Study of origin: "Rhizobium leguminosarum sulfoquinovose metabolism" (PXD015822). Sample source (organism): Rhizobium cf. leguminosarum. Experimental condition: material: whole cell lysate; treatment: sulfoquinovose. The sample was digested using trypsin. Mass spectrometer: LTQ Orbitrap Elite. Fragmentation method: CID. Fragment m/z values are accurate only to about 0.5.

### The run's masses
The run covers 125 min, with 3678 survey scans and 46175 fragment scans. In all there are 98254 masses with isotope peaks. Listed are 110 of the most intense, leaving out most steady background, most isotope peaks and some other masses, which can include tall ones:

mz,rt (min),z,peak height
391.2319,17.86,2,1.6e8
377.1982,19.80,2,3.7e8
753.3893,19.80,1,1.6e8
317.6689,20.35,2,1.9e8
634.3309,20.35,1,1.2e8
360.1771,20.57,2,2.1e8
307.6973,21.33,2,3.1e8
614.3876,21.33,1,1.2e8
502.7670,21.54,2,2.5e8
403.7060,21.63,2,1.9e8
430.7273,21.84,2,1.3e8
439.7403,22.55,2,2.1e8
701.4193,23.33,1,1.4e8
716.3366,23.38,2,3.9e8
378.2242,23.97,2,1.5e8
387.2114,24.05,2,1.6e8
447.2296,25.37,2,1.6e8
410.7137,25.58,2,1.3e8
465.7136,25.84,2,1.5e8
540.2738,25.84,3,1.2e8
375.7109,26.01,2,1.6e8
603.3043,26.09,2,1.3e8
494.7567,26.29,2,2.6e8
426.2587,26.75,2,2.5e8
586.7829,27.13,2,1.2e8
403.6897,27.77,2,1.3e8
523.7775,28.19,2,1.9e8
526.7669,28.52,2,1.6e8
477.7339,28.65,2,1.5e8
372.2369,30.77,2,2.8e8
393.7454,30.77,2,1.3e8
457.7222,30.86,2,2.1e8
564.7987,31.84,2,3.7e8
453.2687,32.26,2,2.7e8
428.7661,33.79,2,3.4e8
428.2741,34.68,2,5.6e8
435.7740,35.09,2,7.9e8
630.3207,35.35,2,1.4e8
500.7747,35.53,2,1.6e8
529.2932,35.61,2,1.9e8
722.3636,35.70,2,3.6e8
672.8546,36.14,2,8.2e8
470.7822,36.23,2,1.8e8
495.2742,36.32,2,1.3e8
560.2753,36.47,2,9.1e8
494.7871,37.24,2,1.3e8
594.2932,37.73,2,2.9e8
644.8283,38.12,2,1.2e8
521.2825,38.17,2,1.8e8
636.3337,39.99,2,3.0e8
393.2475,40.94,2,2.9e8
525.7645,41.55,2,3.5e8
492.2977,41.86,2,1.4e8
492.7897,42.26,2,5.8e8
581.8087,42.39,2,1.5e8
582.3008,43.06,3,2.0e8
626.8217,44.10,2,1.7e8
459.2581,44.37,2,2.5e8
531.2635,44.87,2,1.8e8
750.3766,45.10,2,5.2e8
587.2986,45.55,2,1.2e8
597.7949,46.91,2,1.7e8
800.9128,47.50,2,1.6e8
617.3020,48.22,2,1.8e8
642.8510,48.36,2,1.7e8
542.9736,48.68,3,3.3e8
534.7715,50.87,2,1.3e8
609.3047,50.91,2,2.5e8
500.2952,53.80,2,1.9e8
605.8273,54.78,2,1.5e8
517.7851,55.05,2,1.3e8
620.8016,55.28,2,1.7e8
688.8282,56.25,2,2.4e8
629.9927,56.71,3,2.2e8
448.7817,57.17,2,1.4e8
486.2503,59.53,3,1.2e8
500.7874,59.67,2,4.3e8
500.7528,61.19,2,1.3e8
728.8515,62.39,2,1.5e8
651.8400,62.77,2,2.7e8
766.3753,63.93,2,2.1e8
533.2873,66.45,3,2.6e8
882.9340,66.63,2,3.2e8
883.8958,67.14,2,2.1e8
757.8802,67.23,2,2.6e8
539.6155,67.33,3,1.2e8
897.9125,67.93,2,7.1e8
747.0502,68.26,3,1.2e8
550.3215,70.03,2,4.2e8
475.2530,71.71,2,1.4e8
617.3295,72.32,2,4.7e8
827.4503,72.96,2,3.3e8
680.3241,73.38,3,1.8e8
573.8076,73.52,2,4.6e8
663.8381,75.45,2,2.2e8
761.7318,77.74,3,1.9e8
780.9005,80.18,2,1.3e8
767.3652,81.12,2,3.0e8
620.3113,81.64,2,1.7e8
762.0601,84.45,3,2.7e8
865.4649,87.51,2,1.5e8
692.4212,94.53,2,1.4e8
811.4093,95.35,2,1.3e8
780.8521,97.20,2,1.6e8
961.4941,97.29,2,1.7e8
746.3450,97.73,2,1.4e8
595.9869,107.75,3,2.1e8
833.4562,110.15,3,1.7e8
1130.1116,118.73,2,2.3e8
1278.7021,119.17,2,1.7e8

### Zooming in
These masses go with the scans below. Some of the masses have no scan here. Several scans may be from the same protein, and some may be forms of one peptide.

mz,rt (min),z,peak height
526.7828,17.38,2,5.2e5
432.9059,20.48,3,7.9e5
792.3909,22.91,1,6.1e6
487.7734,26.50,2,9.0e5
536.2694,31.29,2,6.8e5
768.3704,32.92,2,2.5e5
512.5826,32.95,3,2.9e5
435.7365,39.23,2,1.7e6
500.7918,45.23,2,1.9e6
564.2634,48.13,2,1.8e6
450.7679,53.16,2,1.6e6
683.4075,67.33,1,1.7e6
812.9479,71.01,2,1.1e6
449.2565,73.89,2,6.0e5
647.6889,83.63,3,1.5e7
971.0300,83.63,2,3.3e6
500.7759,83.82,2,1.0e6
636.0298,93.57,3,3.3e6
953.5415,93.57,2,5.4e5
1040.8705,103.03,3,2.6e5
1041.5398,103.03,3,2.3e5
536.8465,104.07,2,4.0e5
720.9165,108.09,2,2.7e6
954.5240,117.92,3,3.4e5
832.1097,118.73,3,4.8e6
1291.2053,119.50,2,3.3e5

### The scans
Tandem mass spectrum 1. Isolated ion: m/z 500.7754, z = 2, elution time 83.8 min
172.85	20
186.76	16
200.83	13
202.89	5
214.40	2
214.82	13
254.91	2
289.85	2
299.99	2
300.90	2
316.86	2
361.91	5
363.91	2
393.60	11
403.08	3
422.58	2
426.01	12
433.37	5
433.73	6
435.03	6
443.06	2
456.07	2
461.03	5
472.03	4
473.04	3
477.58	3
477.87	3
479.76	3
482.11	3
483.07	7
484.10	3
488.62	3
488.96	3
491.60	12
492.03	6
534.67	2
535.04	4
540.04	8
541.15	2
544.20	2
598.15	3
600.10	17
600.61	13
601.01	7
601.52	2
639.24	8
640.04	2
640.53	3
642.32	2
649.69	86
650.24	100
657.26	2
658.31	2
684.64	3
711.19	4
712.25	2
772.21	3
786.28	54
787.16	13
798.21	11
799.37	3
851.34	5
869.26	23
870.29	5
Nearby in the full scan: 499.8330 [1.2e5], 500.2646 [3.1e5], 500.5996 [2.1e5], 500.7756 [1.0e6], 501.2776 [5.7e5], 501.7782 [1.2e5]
Potential peptides:
1) DVFVHISAL, confident, 99%
Peak assignments: y2+ at 202.89 | b2+ at 214.82 | b3+ at 361.91 | y7++ at 393.60 | y4+ at 403.08 | b4+ at 461.03 | precursor-H2O++ at 491.60 | y5+ at 540.04 | y5+ 13C at 541.15 | b5+ at 598.15 | y6+ at 639.24 | b6+ at 711.19 | b6+ 13C at 712.25 | y7+ at 786.28 | y7+ 13C at 787.16 | b7+ at 798.21 | b7+ 13C at 799.37 | b8-H2O+ at 851.34 | b8+ at 869.26 | b8+ 13C at 870.29

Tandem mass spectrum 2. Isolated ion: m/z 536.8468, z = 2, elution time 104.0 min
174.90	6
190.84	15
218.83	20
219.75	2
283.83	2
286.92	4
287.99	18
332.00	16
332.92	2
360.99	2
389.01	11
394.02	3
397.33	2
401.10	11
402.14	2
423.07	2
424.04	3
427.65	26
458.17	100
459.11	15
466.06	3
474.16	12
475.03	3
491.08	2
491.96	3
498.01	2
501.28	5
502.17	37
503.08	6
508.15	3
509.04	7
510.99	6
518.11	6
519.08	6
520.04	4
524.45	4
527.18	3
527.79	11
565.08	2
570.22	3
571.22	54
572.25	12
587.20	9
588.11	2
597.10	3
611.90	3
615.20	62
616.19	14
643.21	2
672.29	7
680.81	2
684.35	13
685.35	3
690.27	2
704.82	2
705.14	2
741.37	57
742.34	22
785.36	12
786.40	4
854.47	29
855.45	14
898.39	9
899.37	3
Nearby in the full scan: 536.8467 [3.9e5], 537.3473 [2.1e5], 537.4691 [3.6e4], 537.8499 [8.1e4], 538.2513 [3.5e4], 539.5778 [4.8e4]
Potential peptides:
1) AFLGLLGIIR, confident, 99%
Peak assignments: y1+ at 174.90 | a2+ at 190.84 | b2+ at 218.83 | y2+ at 287.99 | b3+ at 332.00 | a4+ at 360.99 | b4+ at 389.01 | y3+ at 401.10 | y3+ 13C at 402.14 | y8++ at 427.65 | y4+ at 458.17 | y4+ 13C at 459.11 | a5+ at 474.16 | y9++ at 501.28 | b5+ at 502.17 | b5+ 13C at 503.08 | precursor-H2O++ at 527.79 | y5+ at 571.22 | y5+ 13C at 572.25 | a6+ at 587.20 | b6+ at 615.20 | b6+ 13C at 616.19 | b7+ at 672.29 | y6+ at 684.35 | y6+ 13C at 685.35 | y7+ at 741.37 | y7+ 13C at 742.34 | b8+ at 785.36 | b8+ 13C at 786.40 | y8+ at 854.47 | y8+ 13C at 855.45 | b9+ at 898.39 | b9+ 13C at 899.37

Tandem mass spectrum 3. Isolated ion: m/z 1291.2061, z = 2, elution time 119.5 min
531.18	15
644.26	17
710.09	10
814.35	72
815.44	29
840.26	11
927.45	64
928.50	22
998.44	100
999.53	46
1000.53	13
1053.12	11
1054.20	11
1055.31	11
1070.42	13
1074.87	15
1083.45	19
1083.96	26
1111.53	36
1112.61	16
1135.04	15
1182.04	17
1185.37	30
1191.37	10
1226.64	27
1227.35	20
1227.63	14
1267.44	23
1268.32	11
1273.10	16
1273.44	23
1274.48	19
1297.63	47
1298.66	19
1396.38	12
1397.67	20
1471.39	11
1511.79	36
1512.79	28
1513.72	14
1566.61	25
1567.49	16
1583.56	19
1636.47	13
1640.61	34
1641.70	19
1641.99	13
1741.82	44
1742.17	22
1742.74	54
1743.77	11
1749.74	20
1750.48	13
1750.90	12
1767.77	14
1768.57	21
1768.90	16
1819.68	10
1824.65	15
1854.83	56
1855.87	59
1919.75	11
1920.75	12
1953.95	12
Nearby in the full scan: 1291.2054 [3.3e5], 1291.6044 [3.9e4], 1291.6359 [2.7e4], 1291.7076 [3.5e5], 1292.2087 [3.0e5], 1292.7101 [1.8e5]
Potential peptides:
1) VTNTPDVLTEDVADIAIGLLLATAR, possible, 50%
2) VTNTPDVLTEDVADIALGLLLATAR, possible, 50%
The I/L forms fit the peaks equally well.
Peak assignments for the first candidate: y5+ at 531.18 | y6+ at 644.26 | b7-NH3+ at 710.09 | y8+ at 814.35 | y8+ 13C at 815.44 | b8+ at 840.26 | y9+ at 927.45 | y9+ 13C at 928.50 | y10+ at 998.44 | y10+ 13C at 999.53 | b10+ at 1070.42 | y21++ at 1083.96 | y11+ at 1111.53 | y11+ 13C at 1112.61 | b11+ at 1185.37 | y12+ at 1226.64 | b12-NH3+ at 1267.44 | b12-NH3+ 13C at 1268.32 | y13+ at 1297.63 | y13+ 13C at 1298.66 | y15+ at 1511.79 | y15+ 13C at 1512.79 | b15-NH3+ at 1566.61 | b15-NH3+ 13C at 1567.49 | b15+ at 1583.56 | y16+ at 1640.61 | y16+ 13C at 1641.70 | y17+ at 1741.82 | b17-H2O+ at 1749.74 | b17+ at 1767.77 | b18+ at 1824.65 | y18+ at 1854.83 | y18+ 13C at 1855.87 | y19+ at 1953.95

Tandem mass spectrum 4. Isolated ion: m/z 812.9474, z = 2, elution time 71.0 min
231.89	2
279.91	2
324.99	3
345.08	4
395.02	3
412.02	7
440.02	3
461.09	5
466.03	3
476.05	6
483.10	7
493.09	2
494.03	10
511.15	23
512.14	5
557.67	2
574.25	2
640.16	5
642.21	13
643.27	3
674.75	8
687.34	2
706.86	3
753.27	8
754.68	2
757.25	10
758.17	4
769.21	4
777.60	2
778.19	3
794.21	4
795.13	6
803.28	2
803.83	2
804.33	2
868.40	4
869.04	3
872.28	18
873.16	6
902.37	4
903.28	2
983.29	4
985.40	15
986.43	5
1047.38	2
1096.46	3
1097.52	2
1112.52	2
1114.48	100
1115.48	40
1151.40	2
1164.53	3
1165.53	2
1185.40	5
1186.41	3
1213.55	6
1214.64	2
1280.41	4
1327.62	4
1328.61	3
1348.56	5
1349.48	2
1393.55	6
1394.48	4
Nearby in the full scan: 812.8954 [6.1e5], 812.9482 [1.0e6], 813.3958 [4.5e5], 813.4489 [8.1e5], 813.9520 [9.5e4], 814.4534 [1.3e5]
Potential peptides:
1) SPLNVPDSGALLSVQK, confident, 99%
Peak assignments: b4-NH3+ at 395.02 | b4+ at 412.02 | y4+ at 461.09 | a5+ at 483.10 | b5-H2O+ at 493.09 | b5-NH3+ at 494.03 | b5+ at 511.15 | b5+ 13C at 512.14 | y5+ at 574.25 | y6+ at 687.34 | y9+ at 902.37 | y9+ 13C at 903.28 | y11-H2O+ at 1096.46 | y11+ at 1114.48 | y11+ 13C at 1115.48 | b12+ at 1164.53 | b12+ 13C at 1165.53 | y12+ at 1213.55 | y12+ 13C at 1214.64 | y13+ at 1327.62 | y13+ 13C at 1328.61

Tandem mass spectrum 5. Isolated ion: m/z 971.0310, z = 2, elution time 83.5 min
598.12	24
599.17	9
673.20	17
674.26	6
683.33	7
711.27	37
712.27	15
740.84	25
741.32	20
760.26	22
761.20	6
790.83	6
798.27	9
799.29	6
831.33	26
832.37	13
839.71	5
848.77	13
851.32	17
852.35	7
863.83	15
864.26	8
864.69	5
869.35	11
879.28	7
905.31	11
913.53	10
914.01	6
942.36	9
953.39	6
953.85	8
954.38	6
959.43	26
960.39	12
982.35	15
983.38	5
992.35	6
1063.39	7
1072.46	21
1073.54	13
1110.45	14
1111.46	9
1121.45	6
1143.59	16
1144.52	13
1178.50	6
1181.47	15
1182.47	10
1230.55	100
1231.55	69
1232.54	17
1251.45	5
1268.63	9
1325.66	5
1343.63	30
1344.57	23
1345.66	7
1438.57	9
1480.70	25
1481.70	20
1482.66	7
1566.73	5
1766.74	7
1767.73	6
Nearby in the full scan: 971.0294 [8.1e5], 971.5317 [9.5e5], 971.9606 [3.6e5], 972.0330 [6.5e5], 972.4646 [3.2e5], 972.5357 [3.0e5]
Against scan 1, this peptide measures about 940.51 Da heavier. Recurring here: that scan's b5+, b6+, b7+ and b8+. Moved by the same mass, divided by the ion's charge: that scan's y2+ to 1143.59 (y11+ here), y4+ to 1343.63 (y13+ here), y5+ to 1480.70 (y14+ here), y7++ to 863.83 (y16++ here).
Potential peptides:
1) DVFVHISALQASGIQSLR, confident, 99%
Peak assignments: b5+ at 598.12 | b5+ 13C at 599.17 | y6+ at 673.20 | y6+ 13C at 674.26 | a6+ at 683.33 | b6+ at 711.27 | b6+ 13C at 712.27 | y14++ at 740.84 | y7+ at 760.26 | y7+ 13C at 761.20 | y15++ at 790.83 | b7+ at 798.27 | y8+ at 831.33 | y8+ 13C at 832.37 | b8-H2O+ at 851.32 | b8-H2O+ 13C at 852.35 | y16++ at 863.83 | b8+ at 869.35 | y17++ at 913.53 | y9-NH3+ at 942.36 | y9+ at 959.43 | y9+ 13C at 960.39 | b9+ at 982.35 | b9+ 13C at 983.38 | y10+ at 1072.46 | y10+ 13C at 1073.54 | b10+ at 1110.45 | b10+ 13C at 1111.46 | y11+ at 1143.59 | y11+ 13C at 1144.52 | b11+ at 1181.47 | b11+ 13C at 1182.47 | y12+ at 1230.55 | y12+ 13C at 1231.55 | b12-NH3+ at 1251.45 | b12+ at 1268.63 | y13+ at 1343.63 | y13+ 13C at 1344.57 | b14+ at 1438.57 | y14+ at 1480.70 | y14+ 13C at 1481.70 | b15+ at 1566.73 | b17+ at 1766.74 | b17+ 13C at 1767.73

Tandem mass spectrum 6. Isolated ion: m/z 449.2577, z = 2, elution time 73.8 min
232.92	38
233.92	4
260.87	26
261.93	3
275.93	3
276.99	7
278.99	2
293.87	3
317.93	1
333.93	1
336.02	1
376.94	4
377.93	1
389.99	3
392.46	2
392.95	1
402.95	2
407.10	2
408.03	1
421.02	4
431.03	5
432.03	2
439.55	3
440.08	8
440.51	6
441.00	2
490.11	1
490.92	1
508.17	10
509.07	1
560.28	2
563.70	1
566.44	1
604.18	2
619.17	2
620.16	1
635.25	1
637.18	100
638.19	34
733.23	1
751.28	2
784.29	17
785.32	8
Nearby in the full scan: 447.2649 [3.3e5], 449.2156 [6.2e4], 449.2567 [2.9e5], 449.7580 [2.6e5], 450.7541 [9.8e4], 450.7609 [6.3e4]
Potential peptides:
1) LFETLFK, probable, 95%
Peak assignments: a2+ at 232.92 | b2+ at 260.87 | y2-H2O+ at 275.93 | y2-NH3+ at 276.99 | b3+ at 389.99 | y3+ at 407.10 | precursor-H2O++ at 440.08 | y4+ at 508.17 | y4+ 13C at 509.07 | b5+ at 604.18 | y5-H2O+ at 619.17 | y5+ at 637.18 | y5+ 13C at 638.19 | b6+ at 751.28 | y6+ at 784.29 | y6+ 13C at 785.32

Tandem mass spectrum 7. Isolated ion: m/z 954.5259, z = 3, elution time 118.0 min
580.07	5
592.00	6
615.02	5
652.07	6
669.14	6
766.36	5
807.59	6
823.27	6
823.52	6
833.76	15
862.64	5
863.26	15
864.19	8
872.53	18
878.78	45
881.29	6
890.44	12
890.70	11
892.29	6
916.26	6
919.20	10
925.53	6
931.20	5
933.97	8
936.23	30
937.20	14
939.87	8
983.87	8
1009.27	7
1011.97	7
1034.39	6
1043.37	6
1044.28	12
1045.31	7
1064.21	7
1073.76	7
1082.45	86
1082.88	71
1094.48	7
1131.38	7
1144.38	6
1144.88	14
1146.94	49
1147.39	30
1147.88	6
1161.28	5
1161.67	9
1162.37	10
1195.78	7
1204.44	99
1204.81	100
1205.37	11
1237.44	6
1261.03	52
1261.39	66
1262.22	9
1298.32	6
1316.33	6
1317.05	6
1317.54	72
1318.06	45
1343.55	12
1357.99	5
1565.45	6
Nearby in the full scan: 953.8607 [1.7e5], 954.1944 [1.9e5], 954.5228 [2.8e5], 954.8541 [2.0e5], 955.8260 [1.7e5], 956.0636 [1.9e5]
Potential peptides:
1) LIILDEPTSVLTPQEADKLFETLFK selected as M+1, confident, 99%
Peak assignments: y14++ at 833.76 | y23+++ at 878.78 | y15++ at 890.44 | y16++ at 939.87 | y17++ at 983.87 | y18++ at 1034.39 | y19++ at 1082.45 | y20++ at 1146.94 | y21++ at 1204.81 | y22++ at 1261.39 | y23++ at 1317.54 | b24++ at 1357.99

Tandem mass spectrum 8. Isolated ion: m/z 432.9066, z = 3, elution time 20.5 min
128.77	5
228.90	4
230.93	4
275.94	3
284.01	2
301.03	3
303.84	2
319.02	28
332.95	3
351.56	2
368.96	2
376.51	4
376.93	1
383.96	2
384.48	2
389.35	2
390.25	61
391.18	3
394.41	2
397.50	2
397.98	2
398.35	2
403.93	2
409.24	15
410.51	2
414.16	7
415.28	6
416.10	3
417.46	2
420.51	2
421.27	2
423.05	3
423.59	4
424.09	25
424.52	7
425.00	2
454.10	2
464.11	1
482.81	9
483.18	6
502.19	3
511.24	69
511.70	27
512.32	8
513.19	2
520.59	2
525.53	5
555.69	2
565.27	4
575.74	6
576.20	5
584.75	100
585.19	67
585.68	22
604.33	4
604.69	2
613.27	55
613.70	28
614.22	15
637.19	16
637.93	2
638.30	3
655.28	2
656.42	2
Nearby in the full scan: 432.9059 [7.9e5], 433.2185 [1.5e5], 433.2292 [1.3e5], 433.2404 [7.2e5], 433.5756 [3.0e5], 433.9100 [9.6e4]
Potential peptides:
1) AGFGGHVEKPVAK, confident, 99%
Peak assignments: b3+ at 275.94 | b4+ at 332.95 | b5+ or y11+++ at 390.25 | y12+++ at 409.24 | y4+ at 414.16 | y9++ at 482.81 | y10++ at 511.24 | y11++ at 584.75 | y12++ at 613.27

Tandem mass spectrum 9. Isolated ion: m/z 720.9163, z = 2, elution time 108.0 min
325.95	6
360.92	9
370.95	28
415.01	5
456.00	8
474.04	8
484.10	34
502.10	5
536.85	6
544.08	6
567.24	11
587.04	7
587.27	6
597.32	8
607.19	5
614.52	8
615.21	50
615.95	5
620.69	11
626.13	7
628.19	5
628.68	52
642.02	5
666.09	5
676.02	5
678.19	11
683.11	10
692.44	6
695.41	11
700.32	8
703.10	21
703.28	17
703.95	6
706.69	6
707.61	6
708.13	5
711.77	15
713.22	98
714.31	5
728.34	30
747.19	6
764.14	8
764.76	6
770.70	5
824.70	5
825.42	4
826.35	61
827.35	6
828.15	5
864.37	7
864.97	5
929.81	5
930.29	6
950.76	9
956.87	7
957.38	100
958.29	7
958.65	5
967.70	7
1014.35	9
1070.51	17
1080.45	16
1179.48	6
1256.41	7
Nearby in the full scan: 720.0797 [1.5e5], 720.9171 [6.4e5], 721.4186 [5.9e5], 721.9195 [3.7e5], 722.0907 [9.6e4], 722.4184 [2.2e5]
Potential peptides:
1) AIWLMLPAAIVDK, confident, 99%
Peak assignments: y3+ at 360.92 | b3+ at 370.95 | a4+ or y4-H2O+ at 456.00 | y4+ at 474.04 | b4+ at 484.10 | b5+ at 615.21 | y11++ at 628.68 | precursor-H2O++ at 711.77 | y7+ at 713.22 | y7+ 13C at 714.31 | b6+ at 728.34 | b7+ at 825.42 | y8+ at 826.35 | y8+ 13C at 827.35 | y9+ at 957.38 | y9+ 13C at 958.29 | y10+ at 1070.51 | b10+ at 1080.45 | b11+ at 1179.48

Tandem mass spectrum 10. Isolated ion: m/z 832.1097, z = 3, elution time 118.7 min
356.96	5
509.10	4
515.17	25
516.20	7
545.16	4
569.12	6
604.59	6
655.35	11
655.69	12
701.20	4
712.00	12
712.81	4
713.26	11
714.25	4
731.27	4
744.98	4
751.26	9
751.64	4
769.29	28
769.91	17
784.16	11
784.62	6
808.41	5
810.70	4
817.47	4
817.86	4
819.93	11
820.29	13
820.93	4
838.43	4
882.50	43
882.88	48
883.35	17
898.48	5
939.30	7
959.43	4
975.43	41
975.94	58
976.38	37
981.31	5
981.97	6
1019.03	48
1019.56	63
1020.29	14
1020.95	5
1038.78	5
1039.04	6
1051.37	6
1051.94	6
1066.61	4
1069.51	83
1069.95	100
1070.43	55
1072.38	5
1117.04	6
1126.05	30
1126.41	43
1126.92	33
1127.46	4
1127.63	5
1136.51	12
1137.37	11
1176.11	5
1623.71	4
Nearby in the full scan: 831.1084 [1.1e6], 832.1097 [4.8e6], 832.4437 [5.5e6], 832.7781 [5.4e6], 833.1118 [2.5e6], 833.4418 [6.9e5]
Potential peptides:
1) GSVITSWLLDLTADALHADPALSK, confident, 99%
Peak assignments: y5+ at 515.17 | y5+ 13C at 516.20 | y13++ at 655.69 | y7+ at 701.20 | y14++ at 712.00 | b7-H2O+ at 713.26 | b7-H2O+ 13C at 714.25 | b7+ at 731.27 | y21+++ at 751.26 | y15++ at 769.29 | y22+++ at 784.16 | b16-H2O++ at 819.93 | y8+ at 838.43 | y17++ at 882.88 | y18++ at 975.94 | y19++ at 1019.03 | b20++ at 1039.04 | y20++ at 1069.95 | b10+ at 1072.38 | y21++ at 1126.41

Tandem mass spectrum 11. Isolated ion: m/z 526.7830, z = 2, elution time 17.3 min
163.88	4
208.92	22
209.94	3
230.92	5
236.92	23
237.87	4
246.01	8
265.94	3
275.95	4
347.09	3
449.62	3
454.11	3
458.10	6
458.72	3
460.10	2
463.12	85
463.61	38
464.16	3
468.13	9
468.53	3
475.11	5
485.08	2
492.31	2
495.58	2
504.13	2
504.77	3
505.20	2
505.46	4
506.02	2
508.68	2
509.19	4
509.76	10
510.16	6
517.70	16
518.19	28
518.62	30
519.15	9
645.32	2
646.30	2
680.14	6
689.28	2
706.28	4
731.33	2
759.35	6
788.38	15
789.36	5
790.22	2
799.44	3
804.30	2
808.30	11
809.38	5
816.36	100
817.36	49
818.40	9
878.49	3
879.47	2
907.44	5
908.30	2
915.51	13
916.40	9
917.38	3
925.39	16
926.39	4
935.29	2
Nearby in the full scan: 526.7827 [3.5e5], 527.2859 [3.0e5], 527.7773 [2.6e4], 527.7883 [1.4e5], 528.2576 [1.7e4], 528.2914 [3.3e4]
Potential peptides:
1) HVGNQGITAR, confident, 99%
Peak assignments: a2+ at 208.92 | b2+ at 236.92 | y2+ at 246.01 | b3-H2O+ at 275.95 | y3+ at 347.09 | precursor-H2O++ at 517.70 | precursor-NH3++ at 518.62 | y6+ at 645.32 | b7+ at 706.28 | y7+ at 759.35 | y8-NH3+ at 799.44 | y8+ at 816.36 | y8+ 13C at 817.36 | b9+ at 878.49 | b9+ 13C at 879.47 | y9+ at 915.51 | y9+ 13C at 916.40

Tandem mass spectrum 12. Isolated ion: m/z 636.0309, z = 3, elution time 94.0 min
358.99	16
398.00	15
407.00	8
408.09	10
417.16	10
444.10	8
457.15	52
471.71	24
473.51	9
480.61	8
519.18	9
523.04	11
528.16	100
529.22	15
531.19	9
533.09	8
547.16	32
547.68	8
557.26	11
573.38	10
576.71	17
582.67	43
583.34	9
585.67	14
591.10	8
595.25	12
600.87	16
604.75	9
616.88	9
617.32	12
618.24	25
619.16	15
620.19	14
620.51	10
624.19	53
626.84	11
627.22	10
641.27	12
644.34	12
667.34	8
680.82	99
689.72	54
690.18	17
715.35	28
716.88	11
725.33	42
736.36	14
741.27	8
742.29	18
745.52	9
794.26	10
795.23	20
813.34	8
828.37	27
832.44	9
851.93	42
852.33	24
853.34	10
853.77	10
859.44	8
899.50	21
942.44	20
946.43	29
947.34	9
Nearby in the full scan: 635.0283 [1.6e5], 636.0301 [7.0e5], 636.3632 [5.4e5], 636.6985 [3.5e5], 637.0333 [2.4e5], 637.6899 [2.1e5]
Potential peptides:
1) GIVEHLSPIFATLAPGVGK, confident, 99%
Peak assignments: b8++ at 417.16 | y5+ at 457.15 | y10++ at 480.61 | y6+ at 528.16 | y6+ 13C at 529.22 | b10++ at 547.16 | b11++ at 582.67 | y12++ at 585.67 | b12-H2O++ or y7-NH3+ at 624.19 | y7+ at 641.27 | b13-H2O++ at 680.82 | b13++ at 689.72 | b14++ at 725.33 | b7+ at 736.36 | y8+ at 742.29 | y9+ at 813.34 | b17++ at 851.93 | y17-H2O++ at 859.44 | b9+ at 946.43 | b9+ 13C at 947.34

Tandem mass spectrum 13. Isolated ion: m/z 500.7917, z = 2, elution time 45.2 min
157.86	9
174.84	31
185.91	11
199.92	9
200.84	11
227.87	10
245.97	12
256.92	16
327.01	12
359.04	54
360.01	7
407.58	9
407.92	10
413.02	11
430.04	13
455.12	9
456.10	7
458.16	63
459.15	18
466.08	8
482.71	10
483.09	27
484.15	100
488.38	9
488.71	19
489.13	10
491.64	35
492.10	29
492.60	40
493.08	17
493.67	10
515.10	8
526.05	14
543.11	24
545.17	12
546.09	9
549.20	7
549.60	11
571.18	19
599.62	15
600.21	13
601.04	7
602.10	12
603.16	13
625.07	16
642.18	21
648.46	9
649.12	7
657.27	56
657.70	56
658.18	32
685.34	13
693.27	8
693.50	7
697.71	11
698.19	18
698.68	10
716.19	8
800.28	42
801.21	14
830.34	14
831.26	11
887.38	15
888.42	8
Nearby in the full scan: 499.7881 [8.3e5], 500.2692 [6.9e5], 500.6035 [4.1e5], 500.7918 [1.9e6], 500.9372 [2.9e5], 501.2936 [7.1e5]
Potential peptides:
1) LSDNLVLAR, confident, 99%
Peak assignments: y1+ at 174.84 | b2+ at 200.84 | y2+ at 245.97 | y3+ at 359.04 | y3+ 13C at 360.01 | b4-NH3+ at 413.02 | b4+ at 430.04 | y4+ at 458.16 | y4+ 13C at 459.15 | precursor-H2O++ at 491.64 | precursor-NH3++ at 492.60 | a5+ at 515.10 | b5-NH3+ at 526.05 | b5+ at 543.11 | y5+ at 571.18 | b6+ at 642.18 | y6+ at 685.34 | y7+ at 800.28 | y7+ 13C at 801.21 | y8+ at 887.38 | y8+ 13C at 888.42

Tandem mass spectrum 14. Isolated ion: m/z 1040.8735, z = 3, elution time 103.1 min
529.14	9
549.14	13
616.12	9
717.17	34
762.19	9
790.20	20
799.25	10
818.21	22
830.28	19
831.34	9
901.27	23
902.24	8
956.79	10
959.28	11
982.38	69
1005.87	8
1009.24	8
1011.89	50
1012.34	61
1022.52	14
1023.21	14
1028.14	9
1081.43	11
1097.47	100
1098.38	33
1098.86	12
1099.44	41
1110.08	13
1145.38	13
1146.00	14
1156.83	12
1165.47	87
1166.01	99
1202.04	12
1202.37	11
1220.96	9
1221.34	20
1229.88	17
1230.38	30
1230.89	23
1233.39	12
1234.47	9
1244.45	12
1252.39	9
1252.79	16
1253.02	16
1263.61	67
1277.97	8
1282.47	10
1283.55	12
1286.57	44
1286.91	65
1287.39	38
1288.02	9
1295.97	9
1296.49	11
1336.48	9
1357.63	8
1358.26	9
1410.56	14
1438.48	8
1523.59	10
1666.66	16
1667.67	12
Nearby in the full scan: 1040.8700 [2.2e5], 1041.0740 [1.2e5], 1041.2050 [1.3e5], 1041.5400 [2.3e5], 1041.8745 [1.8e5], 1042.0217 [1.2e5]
Potential peptides:
1) MLFGVLEPTDGHILWQGQPVAITSPGEAR selected as M+1, confident, 99%
Peak assignments: y5+ at 529.14 | y11++ at 549.14 | y6+ at 616.12 | y7+ at 717.17 | b14++ or a7+ at 762.19 | b7+ at 790.20 | y15++ at 799.25 | y8+ at 830.28 | y8+ 13C at 831.34 | y9+ at 901.27 | y9+ 13C at 902.24 | y27+++ at 959.28 | y10-H2O+ at 982.38 | y19++ at 1009.24 | b18++ at 1012.34 | y11+ at 1097.47 | y11+ 13C at 1098.38 | b20++ at 1110.08 | b21++ at 1146.00 | y22++ at 1166.01 | b22++ at 1202.04 | y23-H2O++ at 1220.96 | y23++ at 1230.38 | b23++ at 1252.79 | y13+ at 1282.47 | y24++ at 1286.91 | b24++ at 1296.49 | b13+ or y14+ at 1410.56 | y27++ at 1438.48 | b14+ at 1523.59

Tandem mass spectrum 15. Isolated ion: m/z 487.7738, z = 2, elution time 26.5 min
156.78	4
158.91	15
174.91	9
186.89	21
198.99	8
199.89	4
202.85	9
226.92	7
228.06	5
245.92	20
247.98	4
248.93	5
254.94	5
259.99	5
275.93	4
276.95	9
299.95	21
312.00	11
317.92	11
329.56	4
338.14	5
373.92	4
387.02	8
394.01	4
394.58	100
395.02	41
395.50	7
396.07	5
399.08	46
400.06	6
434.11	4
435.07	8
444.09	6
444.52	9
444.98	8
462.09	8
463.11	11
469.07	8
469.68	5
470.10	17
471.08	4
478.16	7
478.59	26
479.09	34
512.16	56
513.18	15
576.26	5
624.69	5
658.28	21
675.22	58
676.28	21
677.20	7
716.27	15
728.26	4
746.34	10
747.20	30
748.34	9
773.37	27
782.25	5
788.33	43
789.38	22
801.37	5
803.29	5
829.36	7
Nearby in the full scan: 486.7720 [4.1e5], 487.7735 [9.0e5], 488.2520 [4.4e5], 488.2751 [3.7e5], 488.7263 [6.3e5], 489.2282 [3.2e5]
Potential peptides:
1) SVLYISHR, confident, 99%
Peak assignments: a2+ at 158.91 | y1+ at 174.91 | b2+ at 186.89 | b3+ at 299.95 | y2+ at 312.00 | y5++ at 338.14 | y6++ at 394.58 | y3+ at 399.08 | y3+ 13C at 400.06 | y7++ at 444.09 | b4+ at 463.11 | precursor-H2O++ at 478.59 | y4+ at 512.16 | y4+ 13C at 513.18 | b5+ at 576.26 | y5+ at 675.22 | y5+ 13C at 676.28 | b7-H2O+ at 782.25 | y6+ at 788.33 | y6+ 13C at 789.38

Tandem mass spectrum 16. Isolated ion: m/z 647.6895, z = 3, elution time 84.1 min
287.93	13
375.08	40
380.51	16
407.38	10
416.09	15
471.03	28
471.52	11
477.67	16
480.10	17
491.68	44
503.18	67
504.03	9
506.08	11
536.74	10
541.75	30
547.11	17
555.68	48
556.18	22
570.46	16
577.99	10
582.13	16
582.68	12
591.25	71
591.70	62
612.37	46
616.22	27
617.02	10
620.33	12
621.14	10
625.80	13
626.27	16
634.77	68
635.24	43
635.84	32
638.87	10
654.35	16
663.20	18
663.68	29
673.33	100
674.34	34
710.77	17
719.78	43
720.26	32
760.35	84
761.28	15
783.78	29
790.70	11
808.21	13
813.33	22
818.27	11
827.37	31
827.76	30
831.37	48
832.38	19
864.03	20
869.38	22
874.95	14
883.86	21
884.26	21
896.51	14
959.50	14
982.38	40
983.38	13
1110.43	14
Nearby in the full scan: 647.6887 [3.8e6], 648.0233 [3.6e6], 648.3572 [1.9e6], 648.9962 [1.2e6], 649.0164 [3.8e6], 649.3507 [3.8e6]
Same neutral mass as scan 5, in a different charge state. Recurring here: that scan's b9+, b10+, y6+, y7+, y8+, y9+, y15++ and y16++.
Potential peptides:
1) DVFVHISALQASGIQSLR, confident, 99%
Peak assignments: y3+ at 375.08 | y9++ at 480.10 | b9++ at 491.68 | y4+ at 503.18 | y4+ 13C at 504.03 | y10++ at 536.74 | b10++ at 555.68 | b11++ at 591.25 | y5+ or y12++ at 616.22 | b12-H2O++ at 625.80 | b12++ at 634.77 | b13-H2O++ at 654.35 | b13++ at 663.20 | y6+ at 673.33 | y6+ 13C at 674.34 | b14-H2O++ at 710.77 | b14++ at 719.78 | y7+ at 760.35 | y7+ 13C at 761.28 | b15++ at 783.78 | y15++ at 790.70 | y8-H2O+ at 813.33 | b16++ at 827.37 | y8+ at 831.37 | y8+ 13C at 832.38 | y16++ at 864.03 | b8+ at 869.38 | b17-H2O++ at 874.95 | b17++ at 883.86 | y9+ at 959.50 | b9+ at 982.38 | b9+ 13C at 983.38 | b10+ at 1110.43

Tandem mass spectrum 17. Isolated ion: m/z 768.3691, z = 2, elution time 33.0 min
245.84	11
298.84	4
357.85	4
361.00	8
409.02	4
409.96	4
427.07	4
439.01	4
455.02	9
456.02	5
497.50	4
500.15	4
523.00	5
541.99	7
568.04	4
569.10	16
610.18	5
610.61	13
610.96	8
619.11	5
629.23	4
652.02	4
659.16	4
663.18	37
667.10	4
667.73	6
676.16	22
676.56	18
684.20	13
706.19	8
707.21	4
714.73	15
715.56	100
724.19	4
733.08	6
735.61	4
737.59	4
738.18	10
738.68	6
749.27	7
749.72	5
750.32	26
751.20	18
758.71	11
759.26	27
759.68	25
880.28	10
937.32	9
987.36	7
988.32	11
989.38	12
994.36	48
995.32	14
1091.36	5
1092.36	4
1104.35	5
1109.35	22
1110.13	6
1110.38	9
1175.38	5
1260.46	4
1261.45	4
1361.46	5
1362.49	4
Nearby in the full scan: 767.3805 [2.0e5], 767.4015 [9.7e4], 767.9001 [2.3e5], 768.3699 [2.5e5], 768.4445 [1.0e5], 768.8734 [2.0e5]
Potential peptides:
1) ALNQN(deam)GGPVDHAWR, confident, 99%
Peak assignments: y2+ at 361.00 | b4-H2O+ at 409.02 | b4+ at 427.07 | b5+ at 541.99 | y4+ at 569.10 | y11++ at 619.11 | y12++ at 676.16 | y5+ at 684.20 | precursor-H2O++ at 759.26 | y7+ at 880.28 | y8+ at 937.32 | y9+ at 994.36 | y9+ 13C at 995.32 | y10-H2O+ at 1091.36 | b11+ at 1104.35 | y10+ at 1109.35 | b12+ at 1175.38 | b13+ at 1361.46 | b13+ 13C at 1362.49

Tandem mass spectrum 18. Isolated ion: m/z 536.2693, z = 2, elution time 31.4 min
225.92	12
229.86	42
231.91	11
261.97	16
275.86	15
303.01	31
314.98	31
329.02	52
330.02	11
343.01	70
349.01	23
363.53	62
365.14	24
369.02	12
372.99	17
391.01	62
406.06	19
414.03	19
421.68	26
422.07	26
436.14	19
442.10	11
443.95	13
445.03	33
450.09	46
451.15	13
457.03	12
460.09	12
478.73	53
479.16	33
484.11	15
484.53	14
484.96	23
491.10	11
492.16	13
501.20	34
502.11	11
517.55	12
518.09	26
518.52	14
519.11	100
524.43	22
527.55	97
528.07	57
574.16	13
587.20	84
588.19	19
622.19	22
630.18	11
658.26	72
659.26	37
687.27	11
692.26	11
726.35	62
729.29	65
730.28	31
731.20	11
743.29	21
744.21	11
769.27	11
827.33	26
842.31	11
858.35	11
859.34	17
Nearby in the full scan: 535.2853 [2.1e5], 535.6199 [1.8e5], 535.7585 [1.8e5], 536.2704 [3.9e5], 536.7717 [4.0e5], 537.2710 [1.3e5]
Potential peptides:
1) DNLAAHFAGR, confident, 99%
Peak assignments: b2+ at 229.86 | y2+ at 231.91 | y3+ at 303.01 | a3+ at 314.98 | b3+ at 343.01 | y7++ at 365.14 | b4+ at 414.03 | y8++ at 421.68 | y4+ at 450.09 | y4+ 13C at 451.15 | y9++ at 478.73 | y5+ at 587.20 | y5+ 13C at 588.19 | b6+ at 622.19 | y6+ at 658.26 | y6+ 13C at 659.26 | y7+ at 729.29 | y7+ 13C at 730.28 | b7+ at 769.27 | y8+ at 842.31

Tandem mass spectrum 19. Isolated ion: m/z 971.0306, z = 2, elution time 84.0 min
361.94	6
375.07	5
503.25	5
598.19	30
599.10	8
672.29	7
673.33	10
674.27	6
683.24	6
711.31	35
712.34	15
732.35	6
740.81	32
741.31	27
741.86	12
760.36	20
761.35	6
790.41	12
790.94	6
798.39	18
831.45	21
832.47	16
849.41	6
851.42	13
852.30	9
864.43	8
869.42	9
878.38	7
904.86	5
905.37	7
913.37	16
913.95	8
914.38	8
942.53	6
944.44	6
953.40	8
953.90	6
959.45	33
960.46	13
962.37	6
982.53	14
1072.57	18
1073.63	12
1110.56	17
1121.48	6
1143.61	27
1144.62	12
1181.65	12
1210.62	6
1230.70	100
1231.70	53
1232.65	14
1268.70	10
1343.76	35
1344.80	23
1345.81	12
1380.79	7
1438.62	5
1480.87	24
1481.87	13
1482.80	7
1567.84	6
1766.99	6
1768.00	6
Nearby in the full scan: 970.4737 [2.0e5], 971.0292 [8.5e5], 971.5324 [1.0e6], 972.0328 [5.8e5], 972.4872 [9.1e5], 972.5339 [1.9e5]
The same neutral mass as scan 16, at another charge and at about the same time. The peaks in common include that scan's y3+, y4+, y6+, y7+, y8+, y9+, y15++ and y16++.
Potential peptides:
1) DVFVHISALQASGIQSLR, confident, 99%
Peak assignments: y3+ at 375.07 | y4+ at 503.25 | b5+ at 598.19 | b5+ 13C at 599.10 | y13++ at 672.29 | y6+ at 673.33 | a6+ at 683.24 | b6+ at 711.31 | b6+ 13C at 712.34 | y14++ at 740.81 | y7+ at 760.36 | y7+ 13C at 761.35 | y15++ at 790.41 | b7+ at 798.39 | y8+ at 831.45 | b8-H2O+ at 851.42 | y16++ at 864.43 | b8+ at 869.42 | y17++ at 913.37 | y9-NH3+ at 942.53 | y9+ at 959.45 | y9+ 13C at 960.46 | b9+ at 982.53 | y10+ at 1072.57 | y10+ 13C at 1073.63 | b10+ at 1110.56 | y11+ at 1143.61 | y11+ 13C at 1144.62 | b11+ at 1181.65 | y12+ at 1230.70 | y12+ 13C at 1231.70 | b12+ at 1268.70 | y13+ at 1343.76 | y13+ 13C at 1344.80 | b14+ at 1438.62 | y14+ at 1480.87 | y14+ 13C at 1481.87 | b17+ at 1766.99 | b17+ 13C at 1768.00

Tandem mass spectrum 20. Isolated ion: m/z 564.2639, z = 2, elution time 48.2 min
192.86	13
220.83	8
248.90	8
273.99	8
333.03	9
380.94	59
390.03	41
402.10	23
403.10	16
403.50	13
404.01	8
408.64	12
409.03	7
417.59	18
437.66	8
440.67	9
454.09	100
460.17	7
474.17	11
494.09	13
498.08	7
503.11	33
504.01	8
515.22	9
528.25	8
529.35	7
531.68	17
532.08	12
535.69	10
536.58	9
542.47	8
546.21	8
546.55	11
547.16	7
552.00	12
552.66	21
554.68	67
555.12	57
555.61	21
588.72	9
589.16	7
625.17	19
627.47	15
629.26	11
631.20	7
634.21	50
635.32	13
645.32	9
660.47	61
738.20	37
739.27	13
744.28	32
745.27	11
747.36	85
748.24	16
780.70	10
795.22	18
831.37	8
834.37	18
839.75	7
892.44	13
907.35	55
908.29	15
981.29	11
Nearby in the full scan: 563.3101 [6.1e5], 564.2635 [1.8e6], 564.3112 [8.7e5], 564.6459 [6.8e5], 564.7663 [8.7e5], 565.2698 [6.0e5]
Potential peptides:
1) GYC(cam)LMIGGEK, confident, 99%
Peak assignments: b2+ at 220.83 | y3+ at 333.03 | b3+ at 380.94 | y4+ at 390.03 | y8++ at 454.09 | b4+ at 494.09 | y5+ at 503.11 | y5+ 13C at 504.01 | y9++ at 535.69 | precursor-H2O++ at 555.12 | b5+ at 625.17 | y6+ at 634.21 | y6+ 13C at 635.32 | b6+ at 738.20 | b6+ 13C at 739.27 | y7+ at 747.36 | y7+ 13C at 748.24 | b7+ at 795.22 | y8+ at 907.35 | y8+ 13C at 908.29 | b9+ at 981.29

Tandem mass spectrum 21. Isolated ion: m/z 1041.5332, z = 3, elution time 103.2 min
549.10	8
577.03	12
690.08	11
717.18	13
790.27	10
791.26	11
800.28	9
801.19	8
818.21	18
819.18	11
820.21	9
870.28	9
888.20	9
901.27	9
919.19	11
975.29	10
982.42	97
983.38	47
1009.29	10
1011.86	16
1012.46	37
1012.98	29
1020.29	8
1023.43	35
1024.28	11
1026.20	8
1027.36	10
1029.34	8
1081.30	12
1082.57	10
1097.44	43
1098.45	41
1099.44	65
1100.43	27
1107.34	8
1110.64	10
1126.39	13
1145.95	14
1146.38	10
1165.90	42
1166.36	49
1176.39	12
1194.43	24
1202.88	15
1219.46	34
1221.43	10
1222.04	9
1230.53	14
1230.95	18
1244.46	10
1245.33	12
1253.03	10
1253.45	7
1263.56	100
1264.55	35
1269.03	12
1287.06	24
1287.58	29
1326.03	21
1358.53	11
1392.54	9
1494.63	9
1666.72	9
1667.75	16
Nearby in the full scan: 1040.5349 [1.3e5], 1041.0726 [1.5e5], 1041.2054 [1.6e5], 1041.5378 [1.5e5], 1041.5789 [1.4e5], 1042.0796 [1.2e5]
Potential peptides:
1) MLFGVLEPTDGHILWQ(deam)GQPVAITSPGEAR selected as M+2, unlikely, 30%
2) MLFGVLEPTDGHILWQGQ(deam)PVAITSPGEAR selected as M+2, unlikely, 15%
Peak assignments for the first candidate: y11++ at 549.10 | y7+ at 717.18 | b7+ at 790.27 | y9+ at 901.27 | b18++ at 1012.46 | y11+ at 1097.44 | b20++ at 1110.64 | b21++ at 1145.95 | y22++ at 1166.36 | b22++ at 1202.88 | y23++ at 1230.95 | b23++ at 1253.03 | y24++ at 1287.06

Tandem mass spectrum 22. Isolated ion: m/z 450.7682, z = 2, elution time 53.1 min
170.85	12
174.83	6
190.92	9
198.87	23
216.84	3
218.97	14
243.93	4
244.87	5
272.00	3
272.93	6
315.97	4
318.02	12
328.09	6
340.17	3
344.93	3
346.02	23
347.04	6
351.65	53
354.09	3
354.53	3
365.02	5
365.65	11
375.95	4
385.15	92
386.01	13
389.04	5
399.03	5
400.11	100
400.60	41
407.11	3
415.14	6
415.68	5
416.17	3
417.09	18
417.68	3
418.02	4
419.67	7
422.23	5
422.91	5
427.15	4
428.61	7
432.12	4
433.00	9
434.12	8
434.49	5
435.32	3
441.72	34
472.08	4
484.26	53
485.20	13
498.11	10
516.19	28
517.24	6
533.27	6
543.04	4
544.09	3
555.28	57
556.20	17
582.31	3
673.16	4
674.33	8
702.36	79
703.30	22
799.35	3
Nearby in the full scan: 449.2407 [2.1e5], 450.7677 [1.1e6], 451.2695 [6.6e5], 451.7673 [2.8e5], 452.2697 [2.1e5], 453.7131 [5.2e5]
Potential peptides:
1) TPFAVPLR, confident, 99%
Peak assignments: a3+ at 318.02 | b3-H2O+ at 328.09 | b3+ at 346.02 | y6++ at 351.65 | y3+ at 385.15 | y3+ 13C at 386.01 | b4-H2O+ at 399.03 | y7++ at 400.11 | b4+ at 417.09 | precursor-H2O++ at 441.72 | y4+ at 484.26 | y4+ 13C at 485.20 | b5-H2O+ at 498.11 | b5+ at 516.19 | b5+ 13C at 517.24 | y5+ at 555.28 | y5+ 13C at 556.20 | y6+ at 702.36 | y6+ 13C at 703.30 | y7+ at 799.35

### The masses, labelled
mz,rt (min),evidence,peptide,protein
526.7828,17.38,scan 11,HVGNQGITAR,ATP-binding cassette domain-containing protein (A0A6P0BA73)
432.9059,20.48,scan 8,AGFGGHVEKPVAK,6-phosphogluconate dehydrogenase (A0A179BSZ2)
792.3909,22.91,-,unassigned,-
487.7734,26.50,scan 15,SVLYISHR,ATP-binding cassette domain-containing protein (A0A6P0BA73)
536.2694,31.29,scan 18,DNLAAHFAGR,2-hydroxyacid dehydrogenase (A0A7Y2W782)
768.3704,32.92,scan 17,ALNQN(deam)GGPVDHAWR,Coenzyme A pyrophosphatase (A0A154IAT6)
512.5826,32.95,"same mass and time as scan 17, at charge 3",ALNQN(deam)GGPVDHAWR,Coenzyme A pyrophosphatase (A0A154IAT6)
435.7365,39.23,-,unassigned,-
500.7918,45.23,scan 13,LSDNLVLAR,ATP-binding cassette domain-containing protein (A0A6P0BA73)
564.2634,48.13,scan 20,GYC(cam)LMIGGEK,6-phosphogluconate dehydrogenase (A0A179BSZ2)
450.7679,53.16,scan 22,TPFAVPLR,a variant or close relative of ATP-binding cassette domain-containing protein (A0A6P0BA73)
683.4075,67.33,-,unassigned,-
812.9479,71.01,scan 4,SPLNVPDSGALLSVQK,ATP-binding cassette domain-containing protein (A0A6P0BA73)
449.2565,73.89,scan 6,LFETLFK,ATP-binding cassette domain-containing protein (A0A6P0BA73)
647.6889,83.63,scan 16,DVFVHISALQASGIQSLR,Cold-shock protein (A0ACD5EYX4)
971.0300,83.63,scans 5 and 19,DVFVHISALQASGIQSLR,Cold-shock protein (A0ACD5EYX4)
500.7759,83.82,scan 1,DVFVHISAL,Cold-shock protein (A0ACD5EYX4)
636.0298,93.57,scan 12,GIVEHLSPIFATLAPGVGK,6-phosphogluconate dehydrogenase (A0A179BSZ2)
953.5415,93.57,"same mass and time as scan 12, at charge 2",GIVEHLSPIFATLAPGVGK,6-phosphogluconate dehydrogenase (A0A179BSZ2)
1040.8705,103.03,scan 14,MLFGVLEPTDGHILWQGQPVAITSPGEAR selected as M+1,ATP-binding cassette domain-containing protein (A0A6P0BA73)
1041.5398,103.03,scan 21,MLFGVLEPTDGHILWQ(deam)GQPVAITSPGEAR selected as M+2 (only a guess),"ATP-binding cassette domain-containing protein (A0A6P0BA73), if the peptide is right"
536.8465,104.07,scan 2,AFLGLLGIIR,ATP-binding cassette domain-containing protein (A0A6P0BA73)
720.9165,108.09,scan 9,AIWLMLPAAIVDK,6-phosphogluconate dehydrogenase (A0A179BSZ2)
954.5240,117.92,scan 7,LIILDEPTSVLTPQEADKLFETLFK selected as M+1,ATP-binding cassette domain-containing protein (A0A6P0BA73)
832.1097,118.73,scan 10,GSVITSWLLDLTADALHADPALSK,6-phosphogluconate dehydrogenase (A0A179BSZ2)
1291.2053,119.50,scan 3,VTNTPDVLTEDVADIAIGLLLATAR (I or L uncertain),2-hydroxyacid dehydrogenase (A0A7Y2W782)

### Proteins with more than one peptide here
- Scans 1, 5, 16 and 19: 2 peptides of Cold-shock protein (A4A59_013270, A0ACD5EYX4, Rhizobium leguminosarum). These scans cover residues 27-44 of its 70 residues.
- Scans 2, 4, 6, 7, 11, 13, 14, 15 and 22: 9 peptides of ATP-binding cassette domain-containing protein (GR204_21935, A0A6P0BA73, Rhizobium leguminosarum) or of its close relatives. Scan 21 may belong here too.
- Scans 3 and 18: 2 peptides of 2-hydroxyacid dehydrogenase (HLI17_22530, A0A7Y2W782, Rhizobium laguerreae). These scans cover residues 93-117 and 297-306 of its 313 residues.
- Scans 8, 9, 10, 12 and 20: 5 peptides of 6-phosphogluconate dehydrogenase (A4U53_22050, A0A179BSZ2, Rhizobium leguminosarum). These scans cover residues 62-74, 129-157, 253-276 and 330-342 of its 343 residues.